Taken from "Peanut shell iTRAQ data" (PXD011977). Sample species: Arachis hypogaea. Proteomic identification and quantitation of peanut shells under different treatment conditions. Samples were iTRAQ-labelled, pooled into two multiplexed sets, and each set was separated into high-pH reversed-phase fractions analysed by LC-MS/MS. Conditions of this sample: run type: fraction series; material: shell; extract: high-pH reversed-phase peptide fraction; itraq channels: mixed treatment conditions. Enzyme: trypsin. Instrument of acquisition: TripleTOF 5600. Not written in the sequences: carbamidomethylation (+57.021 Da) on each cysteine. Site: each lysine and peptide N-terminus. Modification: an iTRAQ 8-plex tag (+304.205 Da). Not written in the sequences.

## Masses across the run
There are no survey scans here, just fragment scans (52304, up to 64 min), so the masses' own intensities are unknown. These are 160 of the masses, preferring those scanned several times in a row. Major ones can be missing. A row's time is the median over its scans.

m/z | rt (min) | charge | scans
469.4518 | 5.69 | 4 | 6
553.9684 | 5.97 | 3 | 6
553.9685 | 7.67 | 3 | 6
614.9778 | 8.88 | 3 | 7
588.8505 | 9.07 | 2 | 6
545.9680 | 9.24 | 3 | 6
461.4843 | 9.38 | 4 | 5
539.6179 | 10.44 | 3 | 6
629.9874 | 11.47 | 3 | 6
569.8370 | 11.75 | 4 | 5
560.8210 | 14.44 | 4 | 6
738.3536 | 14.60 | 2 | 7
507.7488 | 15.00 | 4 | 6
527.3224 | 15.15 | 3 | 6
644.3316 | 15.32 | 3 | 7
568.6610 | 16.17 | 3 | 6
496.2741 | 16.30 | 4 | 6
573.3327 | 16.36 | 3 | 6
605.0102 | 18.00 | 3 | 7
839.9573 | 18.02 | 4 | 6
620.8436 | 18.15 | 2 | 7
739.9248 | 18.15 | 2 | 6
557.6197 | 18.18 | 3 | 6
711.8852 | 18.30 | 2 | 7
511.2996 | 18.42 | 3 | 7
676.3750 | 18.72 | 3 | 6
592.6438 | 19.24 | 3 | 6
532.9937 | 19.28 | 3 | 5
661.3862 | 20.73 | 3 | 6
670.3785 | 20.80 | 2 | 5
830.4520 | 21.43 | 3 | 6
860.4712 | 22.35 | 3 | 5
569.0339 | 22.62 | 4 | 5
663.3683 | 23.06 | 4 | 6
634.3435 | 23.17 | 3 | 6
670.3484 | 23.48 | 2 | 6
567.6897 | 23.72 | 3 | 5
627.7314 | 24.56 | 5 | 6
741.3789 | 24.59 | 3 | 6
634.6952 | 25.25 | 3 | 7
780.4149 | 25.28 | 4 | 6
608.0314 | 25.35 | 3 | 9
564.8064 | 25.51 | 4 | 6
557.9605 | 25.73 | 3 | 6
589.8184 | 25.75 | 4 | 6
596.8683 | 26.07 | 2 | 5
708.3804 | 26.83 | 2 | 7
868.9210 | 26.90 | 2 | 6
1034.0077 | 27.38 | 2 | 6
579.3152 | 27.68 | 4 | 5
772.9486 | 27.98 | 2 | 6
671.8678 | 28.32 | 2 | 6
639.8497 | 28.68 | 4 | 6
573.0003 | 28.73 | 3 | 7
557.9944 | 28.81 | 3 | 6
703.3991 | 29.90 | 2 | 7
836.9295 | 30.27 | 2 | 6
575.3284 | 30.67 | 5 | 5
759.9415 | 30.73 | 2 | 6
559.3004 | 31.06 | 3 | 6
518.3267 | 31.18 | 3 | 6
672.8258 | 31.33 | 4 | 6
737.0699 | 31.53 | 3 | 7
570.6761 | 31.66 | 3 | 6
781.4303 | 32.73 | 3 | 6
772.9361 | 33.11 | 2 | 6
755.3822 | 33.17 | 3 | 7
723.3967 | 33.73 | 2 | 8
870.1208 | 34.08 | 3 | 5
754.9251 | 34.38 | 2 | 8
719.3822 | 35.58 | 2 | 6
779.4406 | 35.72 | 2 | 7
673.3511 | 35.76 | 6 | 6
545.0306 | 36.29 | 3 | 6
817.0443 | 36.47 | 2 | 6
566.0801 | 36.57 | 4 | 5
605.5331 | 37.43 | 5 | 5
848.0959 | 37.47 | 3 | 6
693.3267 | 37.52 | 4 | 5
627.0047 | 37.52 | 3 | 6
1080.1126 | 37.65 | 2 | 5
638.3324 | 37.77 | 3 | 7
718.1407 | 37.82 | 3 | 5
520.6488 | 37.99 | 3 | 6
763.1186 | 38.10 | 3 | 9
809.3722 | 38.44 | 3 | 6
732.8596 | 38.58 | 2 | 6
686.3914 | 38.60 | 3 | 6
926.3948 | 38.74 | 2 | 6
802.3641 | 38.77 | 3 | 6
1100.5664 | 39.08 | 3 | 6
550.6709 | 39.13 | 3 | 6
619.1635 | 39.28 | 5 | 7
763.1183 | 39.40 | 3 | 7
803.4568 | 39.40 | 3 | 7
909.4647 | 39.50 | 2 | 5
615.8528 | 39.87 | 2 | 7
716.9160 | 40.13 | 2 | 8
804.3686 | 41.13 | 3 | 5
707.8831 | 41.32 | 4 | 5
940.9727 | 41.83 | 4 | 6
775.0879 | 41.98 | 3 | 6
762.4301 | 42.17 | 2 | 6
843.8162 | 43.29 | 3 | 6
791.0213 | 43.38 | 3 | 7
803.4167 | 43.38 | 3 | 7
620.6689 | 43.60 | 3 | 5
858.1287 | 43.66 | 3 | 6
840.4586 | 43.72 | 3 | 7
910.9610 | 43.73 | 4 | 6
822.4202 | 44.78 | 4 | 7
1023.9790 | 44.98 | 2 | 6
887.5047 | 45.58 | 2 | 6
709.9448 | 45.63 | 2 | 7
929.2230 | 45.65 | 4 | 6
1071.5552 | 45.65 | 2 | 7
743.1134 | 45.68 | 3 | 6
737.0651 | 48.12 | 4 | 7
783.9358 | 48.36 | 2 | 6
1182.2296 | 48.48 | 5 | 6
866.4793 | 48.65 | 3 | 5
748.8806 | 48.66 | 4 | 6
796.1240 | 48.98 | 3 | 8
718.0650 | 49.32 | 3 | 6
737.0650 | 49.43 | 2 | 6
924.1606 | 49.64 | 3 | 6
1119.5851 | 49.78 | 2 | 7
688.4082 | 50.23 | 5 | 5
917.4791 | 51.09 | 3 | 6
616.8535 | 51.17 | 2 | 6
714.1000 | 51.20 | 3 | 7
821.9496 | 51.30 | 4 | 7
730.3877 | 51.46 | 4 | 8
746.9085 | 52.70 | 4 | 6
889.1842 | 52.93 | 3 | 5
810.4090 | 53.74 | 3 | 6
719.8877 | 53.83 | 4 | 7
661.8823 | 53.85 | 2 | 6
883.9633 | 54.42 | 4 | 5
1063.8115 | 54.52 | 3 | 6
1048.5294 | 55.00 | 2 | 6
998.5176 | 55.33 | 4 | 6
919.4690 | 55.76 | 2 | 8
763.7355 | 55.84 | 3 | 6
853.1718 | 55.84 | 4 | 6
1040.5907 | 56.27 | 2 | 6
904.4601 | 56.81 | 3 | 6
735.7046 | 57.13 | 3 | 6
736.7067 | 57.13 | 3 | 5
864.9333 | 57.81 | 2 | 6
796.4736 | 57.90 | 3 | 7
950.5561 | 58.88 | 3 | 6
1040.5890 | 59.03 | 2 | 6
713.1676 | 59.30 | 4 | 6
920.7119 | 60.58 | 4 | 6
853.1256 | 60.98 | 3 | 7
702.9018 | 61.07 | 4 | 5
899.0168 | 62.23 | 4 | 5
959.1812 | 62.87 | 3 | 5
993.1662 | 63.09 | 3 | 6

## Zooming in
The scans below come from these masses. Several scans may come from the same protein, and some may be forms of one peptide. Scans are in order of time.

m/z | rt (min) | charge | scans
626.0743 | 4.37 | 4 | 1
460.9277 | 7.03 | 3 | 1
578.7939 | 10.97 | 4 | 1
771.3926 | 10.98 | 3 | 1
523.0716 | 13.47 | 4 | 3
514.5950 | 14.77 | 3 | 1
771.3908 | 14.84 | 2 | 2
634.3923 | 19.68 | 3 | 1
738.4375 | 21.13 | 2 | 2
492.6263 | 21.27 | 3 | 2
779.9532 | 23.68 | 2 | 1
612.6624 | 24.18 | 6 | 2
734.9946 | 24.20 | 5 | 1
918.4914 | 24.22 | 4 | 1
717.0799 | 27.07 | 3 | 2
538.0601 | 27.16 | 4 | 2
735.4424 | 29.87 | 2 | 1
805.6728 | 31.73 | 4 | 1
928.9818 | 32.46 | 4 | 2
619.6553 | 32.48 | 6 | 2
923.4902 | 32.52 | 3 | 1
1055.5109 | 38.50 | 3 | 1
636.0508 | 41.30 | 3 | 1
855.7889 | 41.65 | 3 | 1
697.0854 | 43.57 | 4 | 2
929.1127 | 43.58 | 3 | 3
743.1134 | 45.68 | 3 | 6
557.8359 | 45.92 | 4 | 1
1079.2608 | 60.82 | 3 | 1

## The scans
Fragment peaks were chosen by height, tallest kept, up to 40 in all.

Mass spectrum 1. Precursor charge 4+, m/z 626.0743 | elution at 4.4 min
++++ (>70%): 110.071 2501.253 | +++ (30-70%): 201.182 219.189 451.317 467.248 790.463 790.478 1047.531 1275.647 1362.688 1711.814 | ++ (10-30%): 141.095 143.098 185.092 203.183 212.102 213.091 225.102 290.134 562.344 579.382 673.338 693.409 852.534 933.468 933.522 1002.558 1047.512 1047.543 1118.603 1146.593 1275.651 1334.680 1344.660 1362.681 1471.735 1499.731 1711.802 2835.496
Peak identities:
  110.071 H immonium
  212.102 internal-PN
  451.317 y1
  467.248 b5^2
  562.344 y2-17
  579.382 y2
  673.338 b9-17^2
  693.409 y3
  790.478 y4
  1002.558 y6
  1047.543 b6
  1118.603 a7
  1146.593 b7
  1275.647 b8
  1334.680 a9
  1344.660 b9-18
  1362.681 b9
  1471.735 a10
  1499.731 b10
  1711.814 b12
Possible identities: {"RVEEDNVESHPDPNQK": 0.99}
From: Lon protease homolog, mitochondrial (Ahy_B09g096340, A0A444XK44)

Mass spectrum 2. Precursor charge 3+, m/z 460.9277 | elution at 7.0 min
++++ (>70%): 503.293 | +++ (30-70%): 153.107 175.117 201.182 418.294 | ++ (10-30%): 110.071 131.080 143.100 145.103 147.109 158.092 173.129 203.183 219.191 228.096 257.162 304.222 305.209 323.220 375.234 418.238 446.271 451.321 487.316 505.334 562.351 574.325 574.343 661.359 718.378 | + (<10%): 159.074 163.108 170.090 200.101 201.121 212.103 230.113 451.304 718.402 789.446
Peak identities:
  131.080 internal-GT-28
  158.092 y1-17
  159.074 internal-GT
  173.129 internal-TV-28
  175.117 y1
  200.101 internal-AGA
  201.121 internal-TV
  212.103 internal-GAT-18
  230.113 internal-GAT
  257.162 y2-17
  305.209 tag ion
  375.234 y3
  418.294 b1
  446.271 y4
  487.316 b2-18
  503.293 y5
  505.334 b2
  562.351 b3
  574.325 y6
  661.359 y7
  718.378 y8
  789.446 b6-18
Possible identities: {"LSGTGSAGATVR": 0.99}
From: phosphoglucomutase (alpha-D-glucose-1,6-bisphosphate-dependent) (DS421_19g675230, A0A6B9VF09)

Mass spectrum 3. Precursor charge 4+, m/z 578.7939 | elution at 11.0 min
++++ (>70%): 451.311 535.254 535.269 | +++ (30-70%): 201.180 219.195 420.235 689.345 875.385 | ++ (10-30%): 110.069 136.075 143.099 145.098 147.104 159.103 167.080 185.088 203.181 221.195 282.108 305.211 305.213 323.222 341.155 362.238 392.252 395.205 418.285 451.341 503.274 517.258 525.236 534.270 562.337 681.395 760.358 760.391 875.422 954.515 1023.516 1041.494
Peak identities:
  305.213 tag ion
  392.252 a1
  420.235 b1
  451.311 y1
  517.258 b2-18
  525.236 internal-PGADPS
  535.269 b2
  681.395 y3
  689.345 b4
  760.391 b5
  875.422 b6
  954.515 y6
  1023.516 y7-18
  1041.494 b8-18
Possible identities: {"DDPGADPSIVSGSETEK": 0.99}
From: Lon protease homolog, mitochondrial (Ahy_B09g096340, A0A444XK44)

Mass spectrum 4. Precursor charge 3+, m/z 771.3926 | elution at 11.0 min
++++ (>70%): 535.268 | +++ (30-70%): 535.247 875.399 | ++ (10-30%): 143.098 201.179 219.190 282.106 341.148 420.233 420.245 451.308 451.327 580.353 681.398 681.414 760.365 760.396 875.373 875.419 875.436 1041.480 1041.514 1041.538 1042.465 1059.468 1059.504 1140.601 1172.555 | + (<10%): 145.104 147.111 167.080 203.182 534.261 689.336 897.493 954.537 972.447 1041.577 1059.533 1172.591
Same neutral mass as scan 3, in a different charge state and at about the same time. The peaks in common include scan 3's b1, b2 and b4.
Peak identities:
  341.148 internal-DPGA
  420.245 b1
  451.327 y1
  535.268 b2
  580.353 y2
  681.414 y3
  689.336 b4
  760.365 b5
  875.399 b6
  897.493 y5
  972.447 b7
  1041.480 b8-18
  1041.538 y7
  1059.504 b8
  1140.601 y8
  1172.591 b9
Possible identities: {"DDPGADPSIVSGSETEK": 0.99}
From: Lon protease homolog, mitochondrial (Ahy_B09g096340, A0A444XK44)

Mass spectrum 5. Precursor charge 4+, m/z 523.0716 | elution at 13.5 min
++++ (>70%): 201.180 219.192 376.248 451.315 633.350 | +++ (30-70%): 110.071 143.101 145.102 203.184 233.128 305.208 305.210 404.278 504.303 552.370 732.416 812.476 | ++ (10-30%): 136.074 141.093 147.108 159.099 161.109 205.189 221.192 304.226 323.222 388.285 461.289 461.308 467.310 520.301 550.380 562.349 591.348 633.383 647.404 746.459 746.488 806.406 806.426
Peak identities:
  136.074 Y immonium
  305.210 tag ion
  376.248 b1
  451.315 y1
  504.303 b2
  552.370 y2
  633.350 b3
  732.416 b4
  812.476 y4
Possible identities: {"AQEVLKPYTK": 0.99}
From: Uncharacterized protein (Ahy_A10g048048, A0A445B455)

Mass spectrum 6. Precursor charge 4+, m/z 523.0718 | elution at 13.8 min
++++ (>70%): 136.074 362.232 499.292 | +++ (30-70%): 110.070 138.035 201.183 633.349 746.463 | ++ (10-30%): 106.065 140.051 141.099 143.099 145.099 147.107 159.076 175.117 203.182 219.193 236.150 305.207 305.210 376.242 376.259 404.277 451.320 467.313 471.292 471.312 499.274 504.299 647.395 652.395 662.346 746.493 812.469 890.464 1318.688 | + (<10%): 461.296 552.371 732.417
The same precursor as scan 5 and at about the same time. The peaks in common include scan 5's b1, b2, b3, b4, y1, y2 and y4.
Peak identities:
  136.074 Y immonium
  305.210 tag ion
  376.242 b1
  451.320 y1
  504.299 b2
  552.371 y2
  633.349 b3
  732.417 b4
  812.469 y4
Possible identities: {"AQEVLKPYTK": 0.99}
From: Uncharacterized protein (Ahy_A10g048048, A0A445B455)

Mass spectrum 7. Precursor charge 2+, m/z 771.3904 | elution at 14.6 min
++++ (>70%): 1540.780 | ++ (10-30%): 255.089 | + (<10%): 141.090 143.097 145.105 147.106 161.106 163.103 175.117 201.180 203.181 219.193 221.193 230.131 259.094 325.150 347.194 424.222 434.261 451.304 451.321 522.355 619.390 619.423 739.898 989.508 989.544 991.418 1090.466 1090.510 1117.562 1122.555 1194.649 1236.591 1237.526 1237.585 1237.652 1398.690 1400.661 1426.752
Peak identities:
  175.117 y1
  991.418 y8
  1090.510 y9
Possible identities: {"FVEVDEEQSR": 0.90}
From: Small ribosomal subunit protein bS1c (Ahy_B02g060297, A0A445AI74)

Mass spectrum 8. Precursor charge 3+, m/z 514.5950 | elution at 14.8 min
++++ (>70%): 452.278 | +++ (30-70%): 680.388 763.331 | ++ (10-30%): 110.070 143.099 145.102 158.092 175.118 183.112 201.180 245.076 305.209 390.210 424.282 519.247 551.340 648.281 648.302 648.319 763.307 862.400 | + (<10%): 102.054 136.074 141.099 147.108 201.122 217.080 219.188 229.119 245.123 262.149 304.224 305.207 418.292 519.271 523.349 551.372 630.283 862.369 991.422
Peak identities:
  102.054 E immonium
  158.092 y1-17
  175.118 y1
  201.122 internal-VE-28
  217.080 internal-DE-28
  229.119 internal-VE
  245.076 internal-DE
  245.123 y2-17
  262.149 y2
  305.209 tag ion
  390.210 y3
  424.282 a1
  452.278 b1
  519.247 y4
  523.349 a2
  551.340 b2
  630.283 y5-18
  648.302 y5
  680.388 b3
  763.331 y6
  862.400 y7
  991.422 y8
Possible identities: {"FVEVDEEQSR": 0.99}
From: Small ribosomal subunit protein bS1c (Ahy_B02g060297, A0A445AI74)

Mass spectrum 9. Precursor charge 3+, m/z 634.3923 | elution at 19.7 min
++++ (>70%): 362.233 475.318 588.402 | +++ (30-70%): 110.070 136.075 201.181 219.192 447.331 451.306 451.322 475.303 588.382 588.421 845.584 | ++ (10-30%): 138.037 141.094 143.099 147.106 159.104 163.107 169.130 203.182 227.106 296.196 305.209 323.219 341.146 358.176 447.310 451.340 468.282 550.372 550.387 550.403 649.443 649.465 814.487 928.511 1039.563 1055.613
Peak identities:
  296.196 internal-PVV
  341.146 internal-PEN
  362.233 b1
  447.331 a2
  451.322 y1
  475.318 b2
  550.387 y2
  588.402 b3
  649.465 y3
  814.487 b5
  845.584 y5
  1039.563 b7-17
Possible identities: {"GILPENQPVVVK": 0.99}
From: Large ribosomal subunit protein uL15/eL18 domain-containing protein (Ahy_A01g002181, A0A445EQG0)

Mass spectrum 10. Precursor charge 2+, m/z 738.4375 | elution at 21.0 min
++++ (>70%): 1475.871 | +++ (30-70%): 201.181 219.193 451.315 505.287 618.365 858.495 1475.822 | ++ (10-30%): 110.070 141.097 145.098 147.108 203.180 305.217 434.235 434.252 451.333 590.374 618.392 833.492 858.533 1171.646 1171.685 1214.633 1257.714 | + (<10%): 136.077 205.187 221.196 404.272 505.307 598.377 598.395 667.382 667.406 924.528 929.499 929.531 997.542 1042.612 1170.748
Peak identities:
  136.077 Y immonium
  434.252 b1
  451.315 y1
  505.287 b2
  590.374 a3
  598.377 y2
  618.365 b3
  858.495 y4
  1042.612 y6
Possible identities: {"EAIPYFK": 0.98}
From: phosphoglucomutase (alpha-D-glucose-1,6-bisphosphate-dependent) (DS421_19g675230, A0A6B9VF09)

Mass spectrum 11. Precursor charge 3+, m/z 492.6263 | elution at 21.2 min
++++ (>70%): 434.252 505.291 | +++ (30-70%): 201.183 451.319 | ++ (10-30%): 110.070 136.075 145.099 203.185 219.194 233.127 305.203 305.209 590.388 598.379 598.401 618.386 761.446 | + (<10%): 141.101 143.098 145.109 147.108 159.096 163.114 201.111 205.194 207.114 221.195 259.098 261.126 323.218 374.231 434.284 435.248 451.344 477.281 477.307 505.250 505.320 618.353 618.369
Same neutral mass as scan 10, in a different charge state and at about the same time. The peaks in common include that scan's b1, b2, b3, y1 and y2.
Peak identities:
  136.075 Y immonium
  305.209 tag ion
  434.252 b1
  434.284 y1-17
  451.319 y1
  477.307 a2
  505.291 b2
  590.388 a3
  598.379 y2
  618.369 b3
  761.446 y3
Possible identities: {"EAIPYFK": 0.95}
From: phosphoglucomutase (alpha-D-glucose-1,6-bisphosphate-dependent) (DS421_19g675230, A0A6B9VF09)

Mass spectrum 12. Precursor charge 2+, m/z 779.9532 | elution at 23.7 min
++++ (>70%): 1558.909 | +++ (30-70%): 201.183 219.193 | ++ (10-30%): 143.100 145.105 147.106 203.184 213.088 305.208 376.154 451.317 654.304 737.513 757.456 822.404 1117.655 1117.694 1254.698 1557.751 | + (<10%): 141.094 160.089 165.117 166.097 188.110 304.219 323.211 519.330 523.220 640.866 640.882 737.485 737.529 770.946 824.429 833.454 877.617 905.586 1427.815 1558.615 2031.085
Peak identities:
  523.220 internal-PDYF
  640.882 b6^2
  654.304 y5
  737.513 b1
  770.946 prec-18^2
  822.404 y7
  877.617 a3
  905.586 b3
  1117.694 b5
  1427.815 b7
  1558.909 prec
Possible identities: {"KPAPDYFL": 0.95}
From: Serine/threonine-protein phosphatase (Ahy_B07g088732, A0A444YF90)

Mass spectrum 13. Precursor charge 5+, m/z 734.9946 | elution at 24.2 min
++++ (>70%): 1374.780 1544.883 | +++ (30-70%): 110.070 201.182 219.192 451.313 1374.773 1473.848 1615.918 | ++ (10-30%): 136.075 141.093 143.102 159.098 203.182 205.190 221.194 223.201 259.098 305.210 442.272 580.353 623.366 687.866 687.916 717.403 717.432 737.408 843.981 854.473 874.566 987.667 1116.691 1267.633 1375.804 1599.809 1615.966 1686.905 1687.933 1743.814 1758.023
Peak identities:
  110.070 H immonium
  305.210 tag ion
  442.272 b1
  451.313 y1
  580.353 y2
  623.366 b5^2
  717.432 y3
  843.981 b10^2
  854.473 y4
  874.566 b2
  987.667 b3
  1116.691 b4
  1267.633 y7
  1374.780 b6
  1473.848 b7
  1544.883 b8
  1599.809 y11
  1615.918 b9
  1758.023 b11
Possible identities: {"HKIEEEVAAAAAVGSGGFAFHEHHEK": 0.99}
From: Abscisic stress-ripening protein (Ahy_B09g099345, A0A444XUG3)

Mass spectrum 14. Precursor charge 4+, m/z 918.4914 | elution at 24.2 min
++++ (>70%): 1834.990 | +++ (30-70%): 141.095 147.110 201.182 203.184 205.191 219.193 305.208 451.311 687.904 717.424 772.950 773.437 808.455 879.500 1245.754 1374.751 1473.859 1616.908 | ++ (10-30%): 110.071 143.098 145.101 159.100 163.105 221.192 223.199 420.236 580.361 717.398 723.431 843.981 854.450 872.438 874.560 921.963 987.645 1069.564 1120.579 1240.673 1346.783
Same neutral mass as scan 13, in a different charge state and at about the same time. Shared peaks include scan 13's b2, b3, b7, b10^2, y1, y2 and y3.
Peak identities:
  110.071 H immonium
  451.311 y1
  580.361 y2
  687.904 b6^2
  717.424 y3
  772.950 b8^2
  808.455 b9^2
  843.981 b10^2
  872.438 y13^2
  874.560 b2
  879.500 b11^2
  921.963 y14^2
  987.645 b3
  1120.579 y6
  1245.754 b5
  1473.859 b7
Possible identities: {"HKIEEEVAAAAAVGSGGFAFHEHHEK": 0.99}
From: Abscisic stress-ripening protein (Ahy_B09g099345, A0A444XUG3)

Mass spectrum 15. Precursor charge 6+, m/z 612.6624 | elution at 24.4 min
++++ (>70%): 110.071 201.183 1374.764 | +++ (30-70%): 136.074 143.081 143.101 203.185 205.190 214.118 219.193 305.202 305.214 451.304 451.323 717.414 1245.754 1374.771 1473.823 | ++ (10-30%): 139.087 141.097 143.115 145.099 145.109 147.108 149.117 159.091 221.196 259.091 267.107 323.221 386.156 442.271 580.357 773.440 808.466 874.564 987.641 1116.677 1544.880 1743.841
The same neutral mass as scan 14, in a different charge state and at about the same time. Shared peaks include that scan's b2, b3, b5, b9^2, y1, y2 and y3.
Peak identities:
  110.071 H immonium
  214.118 internal-AAA
  442.271 b1
  451.323 y1
  580.357 y2
  717.414 y3
  808.466 b9^2
  874.564 b2
  987.641 b3
  1116.677 b4
  1245.754 b5
  1374.771 b6
  1473.823 b7
  1544.880 b8
  1743.841 y13
Possible identities: {"HKIEEEVAAAAAVGSGGFAFHEHHEK": 0.99}
From: Abscisic stress-ripening protein (Ahy_B09g099345, A0A444XUG3)

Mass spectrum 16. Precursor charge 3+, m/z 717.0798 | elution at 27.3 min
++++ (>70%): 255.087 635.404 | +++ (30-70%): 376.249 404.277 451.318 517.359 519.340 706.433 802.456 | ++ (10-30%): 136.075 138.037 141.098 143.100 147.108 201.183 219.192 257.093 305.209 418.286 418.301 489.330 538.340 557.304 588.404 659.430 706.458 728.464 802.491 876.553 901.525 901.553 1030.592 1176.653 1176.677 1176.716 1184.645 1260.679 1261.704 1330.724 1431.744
Peak identities:
  418.301 b1
  451.318 y1
  519.340 b2
  538.340 y2
  588.404 a3
  635.404 y3
  706.433 y4
  802.456 b5
  802.491 y5-17
  876.553 y6
  901.525 b6
  1030.592 b7
  1184.645 b9-18
  1330.724 b11
Possible identities: {"ITPADVETAAGIAPSK": 0.99}
From: Dihydrolipoamide acetyltransferase component of pyruvate dehydrogenase complex (DS421_19g671500, A0A6B9VDK1)

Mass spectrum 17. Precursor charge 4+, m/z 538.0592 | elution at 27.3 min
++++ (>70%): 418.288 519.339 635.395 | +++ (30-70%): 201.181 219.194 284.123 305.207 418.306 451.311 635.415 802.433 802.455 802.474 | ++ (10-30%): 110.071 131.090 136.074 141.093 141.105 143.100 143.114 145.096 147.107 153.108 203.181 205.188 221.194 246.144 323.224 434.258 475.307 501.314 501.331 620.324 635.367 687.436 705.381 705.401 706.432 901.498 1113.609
The same neutral mass as scan 16, at another charge and at about the same time. The peaks in common include that scan's b2, b5, y1, y3 and y4.
Peak identities:
  284.123 internal-PAD
  305.207 tag ion
  418.288 b1
  451.311 y1
  501.331 b2-18
  519.339 b2
  635.395 y3
  706.432 y4
  802.455 b5
  1113.609 b8-18
Possible identities: {"ITPADVETAAGIAPSK": 0.90}
From: Dihydrolipoamide acetyltransferase component of pyruvate dehydrogenase complex (DS421_19g671500, A0A6B9VDK1)

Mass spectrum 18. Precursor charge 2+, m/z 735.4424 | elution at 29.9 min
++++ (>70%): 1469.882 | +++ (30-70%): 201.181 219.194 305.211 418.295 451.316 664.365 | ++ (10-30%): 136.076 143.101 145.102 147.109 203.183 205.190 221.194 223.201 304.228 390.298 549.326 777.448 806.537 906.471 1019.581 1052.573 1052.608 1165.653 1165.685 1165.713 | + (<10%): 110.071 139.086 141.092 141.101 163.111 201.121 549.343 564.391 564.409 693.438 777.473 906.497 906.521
Peak identities:
  390.298 a1
  418.295 b1
  451.316 y1
  549.343 b2
  564.409 y2
  664.365 b3
  693.438 y3
  777.448 b4
  806.537 y4
  906.497 b5
  1019.581 b6
  1052.608 y6
Possible identities: {"IMDIELK": 0.35, "LMDLELK": 0.30, "LMDIELK": 0.30}
From: RNase H type-1 domain-containing protein (Ahy_A10g046827, A0A445B0R3)

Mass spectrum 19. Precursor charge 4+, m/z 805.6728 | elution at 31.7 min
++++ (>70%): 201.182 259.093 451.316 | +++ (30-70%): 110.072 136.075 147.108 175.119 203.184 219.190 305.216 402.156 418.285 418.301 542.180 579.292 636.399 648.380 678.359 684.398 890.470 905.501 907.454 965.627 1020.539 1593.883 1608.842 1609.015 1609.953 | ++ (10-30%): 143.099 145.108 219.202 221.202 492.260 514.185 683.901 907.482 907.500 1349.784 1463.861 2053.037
Peak identities:
  175.119 y1
  492.260 y4
  579.292 y5
  678.359 y6
  684.398 b7^2
  907.454 y8
  965.627 b3
  1020.539 y9
  1349.784 b7-18
  1593.883 b9
Possible identities: {"KLDVSSEPETNNEFLTQVSMVSR selected as M+1": 0.40, "KLDVSSEPETN(+0.98)NEFLTQVSMVSR": 0.30, "KLDVSSEPETNN(+0.98)EFLTQVSMVSR": 0.15}
From: non-specific protein-tyrosine kinase (DS421_19g668730, A0A6B9VEA7)

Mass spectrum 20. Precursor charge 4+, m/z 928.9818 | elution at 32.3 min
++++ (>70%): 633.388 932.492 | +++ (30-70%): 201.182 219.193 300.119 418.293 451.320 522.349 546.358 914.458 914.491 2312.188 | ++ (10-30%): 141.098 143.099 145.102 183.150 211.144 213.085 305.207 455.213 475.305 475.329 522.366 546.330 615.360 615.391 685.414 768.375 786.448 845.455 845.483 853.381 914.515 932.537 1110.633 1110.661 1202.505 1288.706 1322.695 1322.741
Peak identities:
  211.144 internal-IP
  213.085 internal-PD
  300.119 internal-SPD
  418.293 b1
  451.320 y1
  455.213 internal-PLED
  522.349 y2
  546.358 b3
  633.388 b4
  685.414 y3
  786.448 y4
  845.455 b6
  914.491 b7-18
  932.492 b7
  1110.633 y7
  1322.741 y9
  2312.188 y18
Possible identities: {"LGASPDSIAN(+0.98)GIPLEDFGHGHPDPNLTYAK": 0.70, "LGASPDSIANGIPLEDFGHGHPDPNLTYAK selected as M+1": 0.20}
From: phosphoglucomutase (alpha-D-glucose-1,6-bisphosphate-dependent) (DS421_19g675230, A0A6B9VF09)

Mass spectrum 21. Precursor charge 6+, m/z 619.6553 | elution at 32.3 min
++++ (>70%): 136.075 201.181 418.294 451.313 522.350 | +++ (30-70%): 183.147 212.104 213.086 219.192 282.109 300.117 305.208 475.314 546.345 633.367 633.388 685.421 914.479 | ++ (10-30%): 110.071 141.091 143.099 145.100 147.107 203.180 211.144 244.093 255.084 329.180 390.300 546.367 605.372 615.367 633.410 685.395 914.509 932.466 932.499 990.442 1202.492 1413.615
Peak identities:
  110.071 H immonium
  136.075 Y immonium
  183.147 internal-IP-28
  211.144 internal-IP
  212.104 internal-PN
  213.086 internal-PD
  244.093 internal-AN(+0.98)G
  300.117 internal-SPD
  305.208 tag ion
  329.180 internal-NLT
  390.300 a1
  418.294 b1
  451.313 y1
  475.314 b2
  522.350 y2
  546.345 b3
  615.367 b4-18
  633.388 b4
  685.421 y3
  914.479 b7-18
  932.499 b7
Possible identities: {"LGASPDSIAN(+0.98)GIPLEDFGHGHPDPNLTYAK": 0.80, "LGASPDSIANGIPLEDFGHGHPDPNLTYAK selected as M+1": 0.05, "LGASPDSIANGIPLEDFGHGHPDPN(+0.98)LTYAK": 0.05}
From: phosphoglucomutase (alpha-D-glucose-1,6-bisphosphate-dependent) (DS421_19g675230, A0A6B9VF09)

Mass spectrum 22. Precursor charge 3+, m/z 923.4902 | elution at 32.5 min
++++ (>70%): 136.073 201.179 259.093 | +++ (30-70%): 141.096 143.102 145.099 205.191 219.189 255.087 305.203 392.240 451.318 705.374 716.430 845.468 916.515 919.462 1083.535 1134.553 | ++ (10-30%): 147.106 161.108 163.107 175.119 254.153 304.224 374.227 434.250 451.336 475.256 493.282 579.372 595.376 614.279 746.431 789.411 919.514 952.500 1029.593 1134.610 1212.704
Peak identities:
  136.073 Y immonium
  392.240 b1
  451.318 y1
  493.282 b2
  579.372 y2
  705.374 b4
  716.430 y3
  845.468 y4
  916.515 y5
  919.462 b6
  1029.593 y6
  1134.553 b8
Possible identities: {"STPDVDSQYLSELLAEHQK": 0.99}
From: K Homology domain-containing protein (Ahy_A04g018661, A0A445DE95)

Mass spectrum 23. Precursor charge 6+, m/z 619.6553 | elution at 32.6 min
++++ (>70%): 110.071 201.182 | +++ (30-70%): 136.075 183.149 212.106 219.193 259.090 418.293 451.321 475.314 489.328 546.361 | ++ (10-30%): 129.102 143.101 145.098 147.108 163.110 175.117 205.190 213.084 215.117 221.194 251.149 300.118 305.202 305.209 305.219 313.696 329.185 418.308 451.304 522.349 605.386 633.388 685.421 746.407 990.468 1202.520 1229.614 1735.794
Peak identities:
  110.071 H immonium
  136.075 Y immonium
  300.118 internal-SPD
  329.185 internal-NLT
  418.293 b1
  451.321 y1
  475.314 b2
  522.349 y2
  546.361 b3
  633.388 b4
  685.421 y3
Possible identities: {"LGASPDSIAN(+0.98)GIPLEDFGHGHPDPNLTYAK": 0.50, "LGASPDSIANGIPLEDFGHGHPDPNLTYAK selected as M+1": 0.05}
From: phosphoglucomutase (alpha-D-glucose-1,6-bisphosphate-dependent) (DS421_19g675230, A0A6B9VF09), if the peptide is right

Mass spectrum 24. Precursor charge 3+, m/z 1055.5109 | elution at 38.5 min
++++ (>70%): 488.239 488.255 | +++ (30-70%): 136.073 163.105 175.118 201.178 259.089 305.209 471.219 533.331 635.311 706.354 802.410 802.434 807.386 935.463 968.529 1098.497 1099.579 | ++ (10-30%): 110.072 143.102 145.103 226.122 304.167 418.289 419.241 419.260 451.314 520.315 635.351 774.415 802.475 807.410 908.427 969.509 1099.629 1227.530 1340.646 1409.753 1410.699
Peak identities:
  136.073 Y immonium
  175.118 y1
  304.167 y2
  419.260 b1
  471.219 y4-17
  488.239 y4
  635.311 y5
  706.354 y6
  802.434 b5
  807.410 y7
  935.463 y8
  968.529 b7-18
  969.509 b7-17
  1340.646 y11
  1409.753 b10
Possible identities: {"NTGPQPSLYFANDDLEYQTAFPSER": 0.90}
From: Uncharacterized protein (Ahy_B08g094141, A0A444Y886)

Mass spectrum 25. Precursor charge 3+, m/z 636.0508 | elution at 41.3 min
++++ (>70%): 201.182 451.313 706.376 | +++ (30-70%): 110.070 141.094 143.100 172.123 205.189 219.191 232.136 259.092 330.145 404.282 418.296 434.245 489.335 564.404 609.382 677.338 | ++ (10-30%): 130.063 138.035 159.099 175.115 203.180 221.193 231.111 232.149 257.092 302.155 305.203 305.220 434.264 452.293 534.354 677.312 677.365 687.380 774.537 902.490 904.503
Peak identities:
  451.313 y1
  564.404 y2
  706.376 b3
  774.537 y4
  902.490 b5
Possible identities: {"TWNPVMVPLLK": 0.99}
From: glucan endo-1,3-beta-D-glucosidase (Ahy_A03g010816, A0A445DNL0)

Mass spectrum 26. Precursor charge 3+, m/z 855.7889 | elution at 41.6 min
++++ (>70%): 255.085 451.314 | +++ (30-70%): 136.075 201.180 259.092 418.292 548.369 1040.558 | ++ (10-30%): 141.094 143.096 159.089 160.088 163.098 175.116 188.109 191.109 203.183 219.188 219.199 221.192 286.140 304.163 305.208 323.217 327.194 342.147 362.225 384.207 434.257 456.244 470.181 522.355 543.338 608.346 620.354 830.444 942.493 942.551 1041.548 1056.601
Peak identities: none
Possible identities: none found

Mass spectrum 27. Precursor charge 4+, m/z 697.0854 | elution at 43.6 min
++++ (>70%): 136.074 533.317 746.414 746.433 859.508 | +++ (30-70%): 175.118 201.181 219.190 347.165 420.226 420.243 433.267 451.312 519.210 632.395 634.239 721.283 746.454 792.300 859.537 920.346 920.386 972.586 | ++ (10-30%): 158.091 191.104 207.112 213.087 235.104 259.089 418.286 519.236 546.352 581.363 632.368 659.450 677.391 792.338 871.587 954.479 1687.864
Peak identities:
  136.074 Y immonium
  158.091 y1-17
  175.118 y1
  207.112 internal-YA-28
  213.087 internal-PD
  235.104 internal-YA
  347.165 y3
  420.243 b1
  519.210 y5
  533.317 b2
  632.395 b3
  634.239 y6
  721.283 y7
  746.433 b4
  792.300 y8
  859.508 b5
  920.386 y10
  972.586 b6
Possible identities: {"DLVNILYAENGPDFGAASDGDGDR": 0.99}
From: phosphoglucomutase (alpha-D-glucose-1,6-bisphosphate-dependent) (DS421_19g675230, A0A6B9VF09)

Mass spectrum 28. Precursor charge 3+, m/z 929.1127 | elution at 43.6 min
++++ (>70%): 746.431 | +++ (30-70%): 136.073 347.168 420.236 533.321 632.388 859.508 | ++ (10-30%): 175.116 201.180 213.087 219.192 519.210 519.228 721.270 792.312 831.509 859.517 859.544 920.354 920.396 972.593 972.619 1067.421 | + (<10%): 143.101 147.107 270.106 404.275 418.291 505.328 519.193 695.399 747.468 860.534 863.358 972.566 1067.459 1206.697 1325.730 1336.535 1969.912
Same neutral mass as scan 27, in a different charge state and at about the same time. Shared peaks include that scan's b4, b5, b6, y1, y3, y5, y7 and y8.
Peak identities:
  136.073 Y immonium
  175.116 y1
  213.087 internal-PD
  270.106 internal-GPD
  347.168 y3
  420.236 b1
  505.328 a2
  519.210 y5
  533.321 b2
  632.388 b3
  721.270 y7
  746.431 b4
  792.312 y8
  859.517 b5
  863.358 y9
  920.354 y10
  972.593 b6
  1067.421 y11
  1206.697 b8
  1336.535 y14
Possible identities: {"DLVNILYAENGPDFGAASDGDGDR": 0.99}
From: phosphoglucomutase (alpha-D-glucose-1,6-bisphosphate-dependent) (DS421_19g675230, A0A6B9VF09)

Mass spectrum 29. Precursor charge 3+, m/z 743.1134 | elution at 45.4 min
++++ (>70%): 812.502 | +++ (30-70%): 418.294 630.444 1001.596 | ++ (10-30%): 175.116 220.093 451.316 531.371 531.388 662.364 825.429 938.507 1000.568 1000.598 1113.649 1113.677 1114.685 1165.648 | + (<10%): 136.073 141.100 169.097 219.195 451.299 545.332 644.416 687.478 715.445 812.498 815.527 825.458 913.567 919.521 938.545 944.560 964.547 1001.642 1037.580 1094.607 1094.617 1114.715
Peak identities:
  175.116 y1
  418.294 b1
  531.388 b2
  545.332 y5
  630.444 b3
  644.416 y6
  687.478 b4
  715.445 y7
  812.498 y8
  815.527 b5
  944.560 b6
  1000.568 y10
  1001.596 b7
  1113.649 y11
  1114.685 b8
Possible identities: {"ILVGQEGILSTPAVSAVIR": 0.99}
From: phosphoglucomutase (alpha-D-glucose-1,6-bisphosphate-dependent) (DS421_19g675230, A0A6B9VF09)

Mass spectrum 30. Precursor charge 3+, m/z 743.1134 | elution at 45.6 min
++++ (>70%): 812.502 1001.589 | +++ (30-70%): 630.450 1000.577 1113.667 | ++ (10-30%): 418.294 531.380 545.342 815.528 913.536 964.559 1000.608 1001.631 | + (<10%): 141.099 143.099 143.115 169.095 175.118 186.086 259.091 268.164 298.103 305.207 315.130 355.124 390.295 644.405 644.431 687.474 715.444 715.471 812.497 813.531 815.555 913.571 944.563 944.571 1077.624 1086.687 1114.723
The same precursor as scan 29 and at about the same time. Recurring here: scan 29's b7, y1, y5, y6, y7, y8, y10 and y11.
Peak identities:
  169.095 internal-PA
  175.118 y1
  186.086 internal-GQ
  268.164 internal-PAV
  315.130 internal-GQE
  390.295 a1
  418.294 b1
  531.380 b2
  545.342 y5
  630.450 b3
  644.405 y6
  687.474 b4
  715.444 y7
  812.497 y8
  815.528 b5
  913.536 y9
  944.571 b6
  1000.577 y10
  1001.589 b7
  1113.667 y11
Possible identities: {"ILVGQEGILSTPAVSAVIR": 0.99}
From: phosphoglucomutase (alpha-D-glucose-1,6-bisphosphate-dependent) (DS421_19g675230, A0A6B9VF09)

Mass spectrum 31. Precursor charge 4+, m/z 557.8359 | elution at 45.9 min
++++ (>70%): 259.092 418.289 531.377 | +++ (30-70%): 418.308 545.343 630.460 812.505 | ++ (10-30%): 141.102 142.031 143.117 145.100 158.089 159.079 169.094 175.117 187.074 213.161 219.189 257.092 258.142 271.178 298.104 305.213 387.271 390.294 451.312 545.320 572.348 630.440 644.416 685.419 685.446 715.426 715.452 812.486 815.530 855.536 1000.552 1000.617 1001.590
Peak identities:
  158.089 y1-17
  175.117 y1
  213.161 internal-LV
  271.178 y2-17
  305.213 tag ion
  387.271 y3
  418.289 b1
  531.377 b2
  545.343 y5
  630.440 b3
  644.416 y6
  715.452 y7
  812.505 y8
  815.530 b5
  1001.590 b7
Possible identities: {"ILVGQEGILSTPAVSAVIR selected as M+1": 0.99}
From: phosphoglucomutase (alpha-D-glucose-1,6-bisphosphate-dependent) (DS421_19g675230, A0A6B9VF09)

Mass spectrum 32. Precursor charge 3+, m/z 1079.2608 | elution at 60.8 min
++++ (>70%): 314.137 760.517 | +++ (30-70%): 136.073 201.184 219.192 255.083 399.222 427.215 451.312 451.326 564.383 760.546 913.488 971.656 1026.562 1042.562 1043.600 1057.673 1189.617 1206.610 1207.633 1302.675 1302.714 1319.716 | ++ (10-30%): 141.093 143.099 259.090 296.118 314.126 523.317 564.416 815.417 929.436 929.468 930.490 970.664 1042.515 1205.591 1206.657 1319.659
Peak identities: none
Possible identities: no confident match

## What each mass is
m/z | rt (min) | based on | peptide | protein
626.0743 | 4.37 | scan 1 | RVEEDNVESHPDPNQK | Lon protease homolog, mitochondrial (A0A444XK44)
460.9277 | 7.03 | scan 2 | LSGTGSAGATVR | phosphoglucomutase (alpha-D-glucose-1,6-bisphosphate-dependent) (A0A6B9VF09)
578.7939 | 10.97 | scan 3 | DDPGADPSIVSGSETEK | Lon protease homolog, mitochondrial (A0A444XK44)
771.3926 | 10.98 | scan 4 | DDPGADPSIVSGSETEK | Lon protease homolog, mitochondrial (A0A444XK44)
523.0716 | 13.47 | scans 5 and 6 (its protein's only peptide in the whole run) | AQEVLKPYTK | Uncharacterized protein (A0A445B455) (rests on one peptide)
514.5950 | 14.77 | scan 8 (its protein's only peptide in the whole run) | FVEVDEEQSR | Small ribosomal subunit protein bS1c (A0A445AI74) (rests on one peptide)
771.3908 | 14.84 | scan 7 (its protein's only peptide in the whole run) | FVEVDEEQSR | Small ribosomal subunit protein bS1c (A0A445AI74) (rests on one peptide)
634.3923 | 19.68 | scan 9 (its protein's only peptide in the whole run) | GILPENQPVVVK | Large ribosomal subunit protein uL15/eL18 domain-containing protein (A0A445EQG0) (rests on one peptide)
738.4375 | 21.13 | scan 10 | EAIPYFK | phosphoglucomutase (alpha-D-glucose-1,6-bisphosphate-dependent) (A0A6B9VF09)
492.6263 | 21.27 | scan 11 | EAIPYFK | phosphoglucomutase (alpha-D-glucose-1,6-bisphosphate-dependent) (A0A6B9VF09)
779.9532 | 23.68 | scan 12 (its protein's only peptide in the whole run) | KPAPDYFL | Serine/threonine-protein phosphatase (A0A444YF90) (rests on one peptide)
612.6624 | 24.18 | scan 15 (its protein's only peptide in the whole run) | HKIEEEVAAAAAVGSGGFAFHEHHEK | Abscisic stress-ripening protein (A0A444XUG3) (rests on one peptide)
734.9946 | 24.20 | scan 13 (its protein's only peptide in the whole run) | HKIEEEVAAAAAVGSGGFAFHEHHEK | Abscisic stress-ripening protein (A0A444XUG3) (rests on one peptide)
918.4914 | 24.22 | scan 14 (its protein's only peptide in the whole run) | HKIEEEVAAAAAVGSGGFAFHEHHEK | Abscisic stress-ripening protein (A0A444XUG3) (rests on one peptide)
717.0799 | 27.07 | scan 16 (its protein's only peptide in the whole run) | ITPADVETAAGIAPSK | Dihydrolipoamide acetyltransferase component of pyruvate dehydrogenase complex (A0A6B9VDK1) (rests on one peptide)
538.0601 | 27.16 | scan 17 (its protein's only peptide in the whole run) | ITPADVETAAGIAPSK | Dihydrolipoamide acetyltransferase component of pyruvate dehydrogenase complex (A0A6B9VDK1) (rests on one peptide)
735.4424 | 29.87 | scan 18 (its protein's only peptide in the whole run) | IMDIELK (I or L uncertain) | RNase H type-1 domain-containing protein (A0A445B0R3) (rests on one peptide)
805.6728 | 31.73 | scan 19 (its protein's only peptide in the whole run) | KLDVSSEPETNNEFLTQVSMVSR selected as M+1 (modification uncertain) | non-specific protein-tyrosine kinase (A0A6B9VEA7) (rests on one peptide)
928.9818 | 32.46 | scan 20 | LGASPDSIAN(+0.98)GIPLEDFGHGHPDPNLTYAK (uncertain) | phosphoglucomutase (alpha-D-glucose-1,6-bisphosphate-dependent) (A0A6B9VF09)
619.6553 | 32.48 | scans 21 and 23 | LGASPDSIAN(+0.98)GIPLEDFGHGHPDPNLTYAK (uncertain) | phosphoglucomutase (alpha-D-glucose-1,6-bisphosphate-dependent) (A0A6B9VF09)
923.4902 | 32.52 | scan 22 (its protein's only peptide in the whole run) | STPDVDSQYLSELLAEHQK | K Homology domain-containing protein (A0A445DE95) (rests on one peptide)
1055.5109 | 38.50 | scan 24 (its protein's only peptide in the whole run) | NTGPQPSLYFANDDLEYQTAFPSER | Uncharacterized protein (A0A444Y886) (rests on one peptide)
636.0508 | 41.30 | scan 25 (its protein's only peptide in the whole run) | TWNPVMVPLLK | glucan endo-1,3-beta-D-glucosidase (A0A445DNL0) (rests on one peptide)
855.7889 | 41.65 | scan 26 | no label | -
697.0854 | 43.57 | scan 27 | DLVNILYAENGPDFGAASDGDGDR | phosphoglucomutase (alpha-D-glucose-1,6-bisphosphate-dependent) (A0A6B9VF09)
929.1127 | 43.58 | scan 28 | DLVNILYAENGPDFGAASDGDGDR | phosphoglucomutase (alpha-D-glucose-1,6-bisphosphate-dependent) (A0A6B9VF09)
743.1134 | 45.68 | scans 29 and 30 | ILVGQEGILSTPAVSAVIR | phosphoglucomutase (alpha-D-glucose-1,6-bisphosphate-dependent) (A0A6B9VF09)
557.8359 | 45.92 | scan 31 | ILVGQEGILSTPAVSAVIR selected as M+1 | phosphoglucomutase (alpha-D-glucose-1,6-bisphosphate-dependent) (A0A6B9VF09)
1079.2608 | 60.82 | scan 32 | no label | -

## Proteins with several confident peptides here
- Scans 1, 3 and 4: 2 peptides of Lon protease homolog, mitochondrial (Ahy_B09g096340, A0A444XK44). These scans cover residues 156-172 and 699-714 of its 995 residues.
- Scans 2, 10, 11, 20, 21, 27, 28, 29, 30 and 31: 5 peptides of phosphoglucomutase (alpha-D-glucose-1,6-bisphosphate-dependent) (DS421_19g675230, A0A6B9VF09). These scans cover residues 155-173, 303-356, 381-387 and 570-581 of its 628 residues. Scan 23 may belong here too.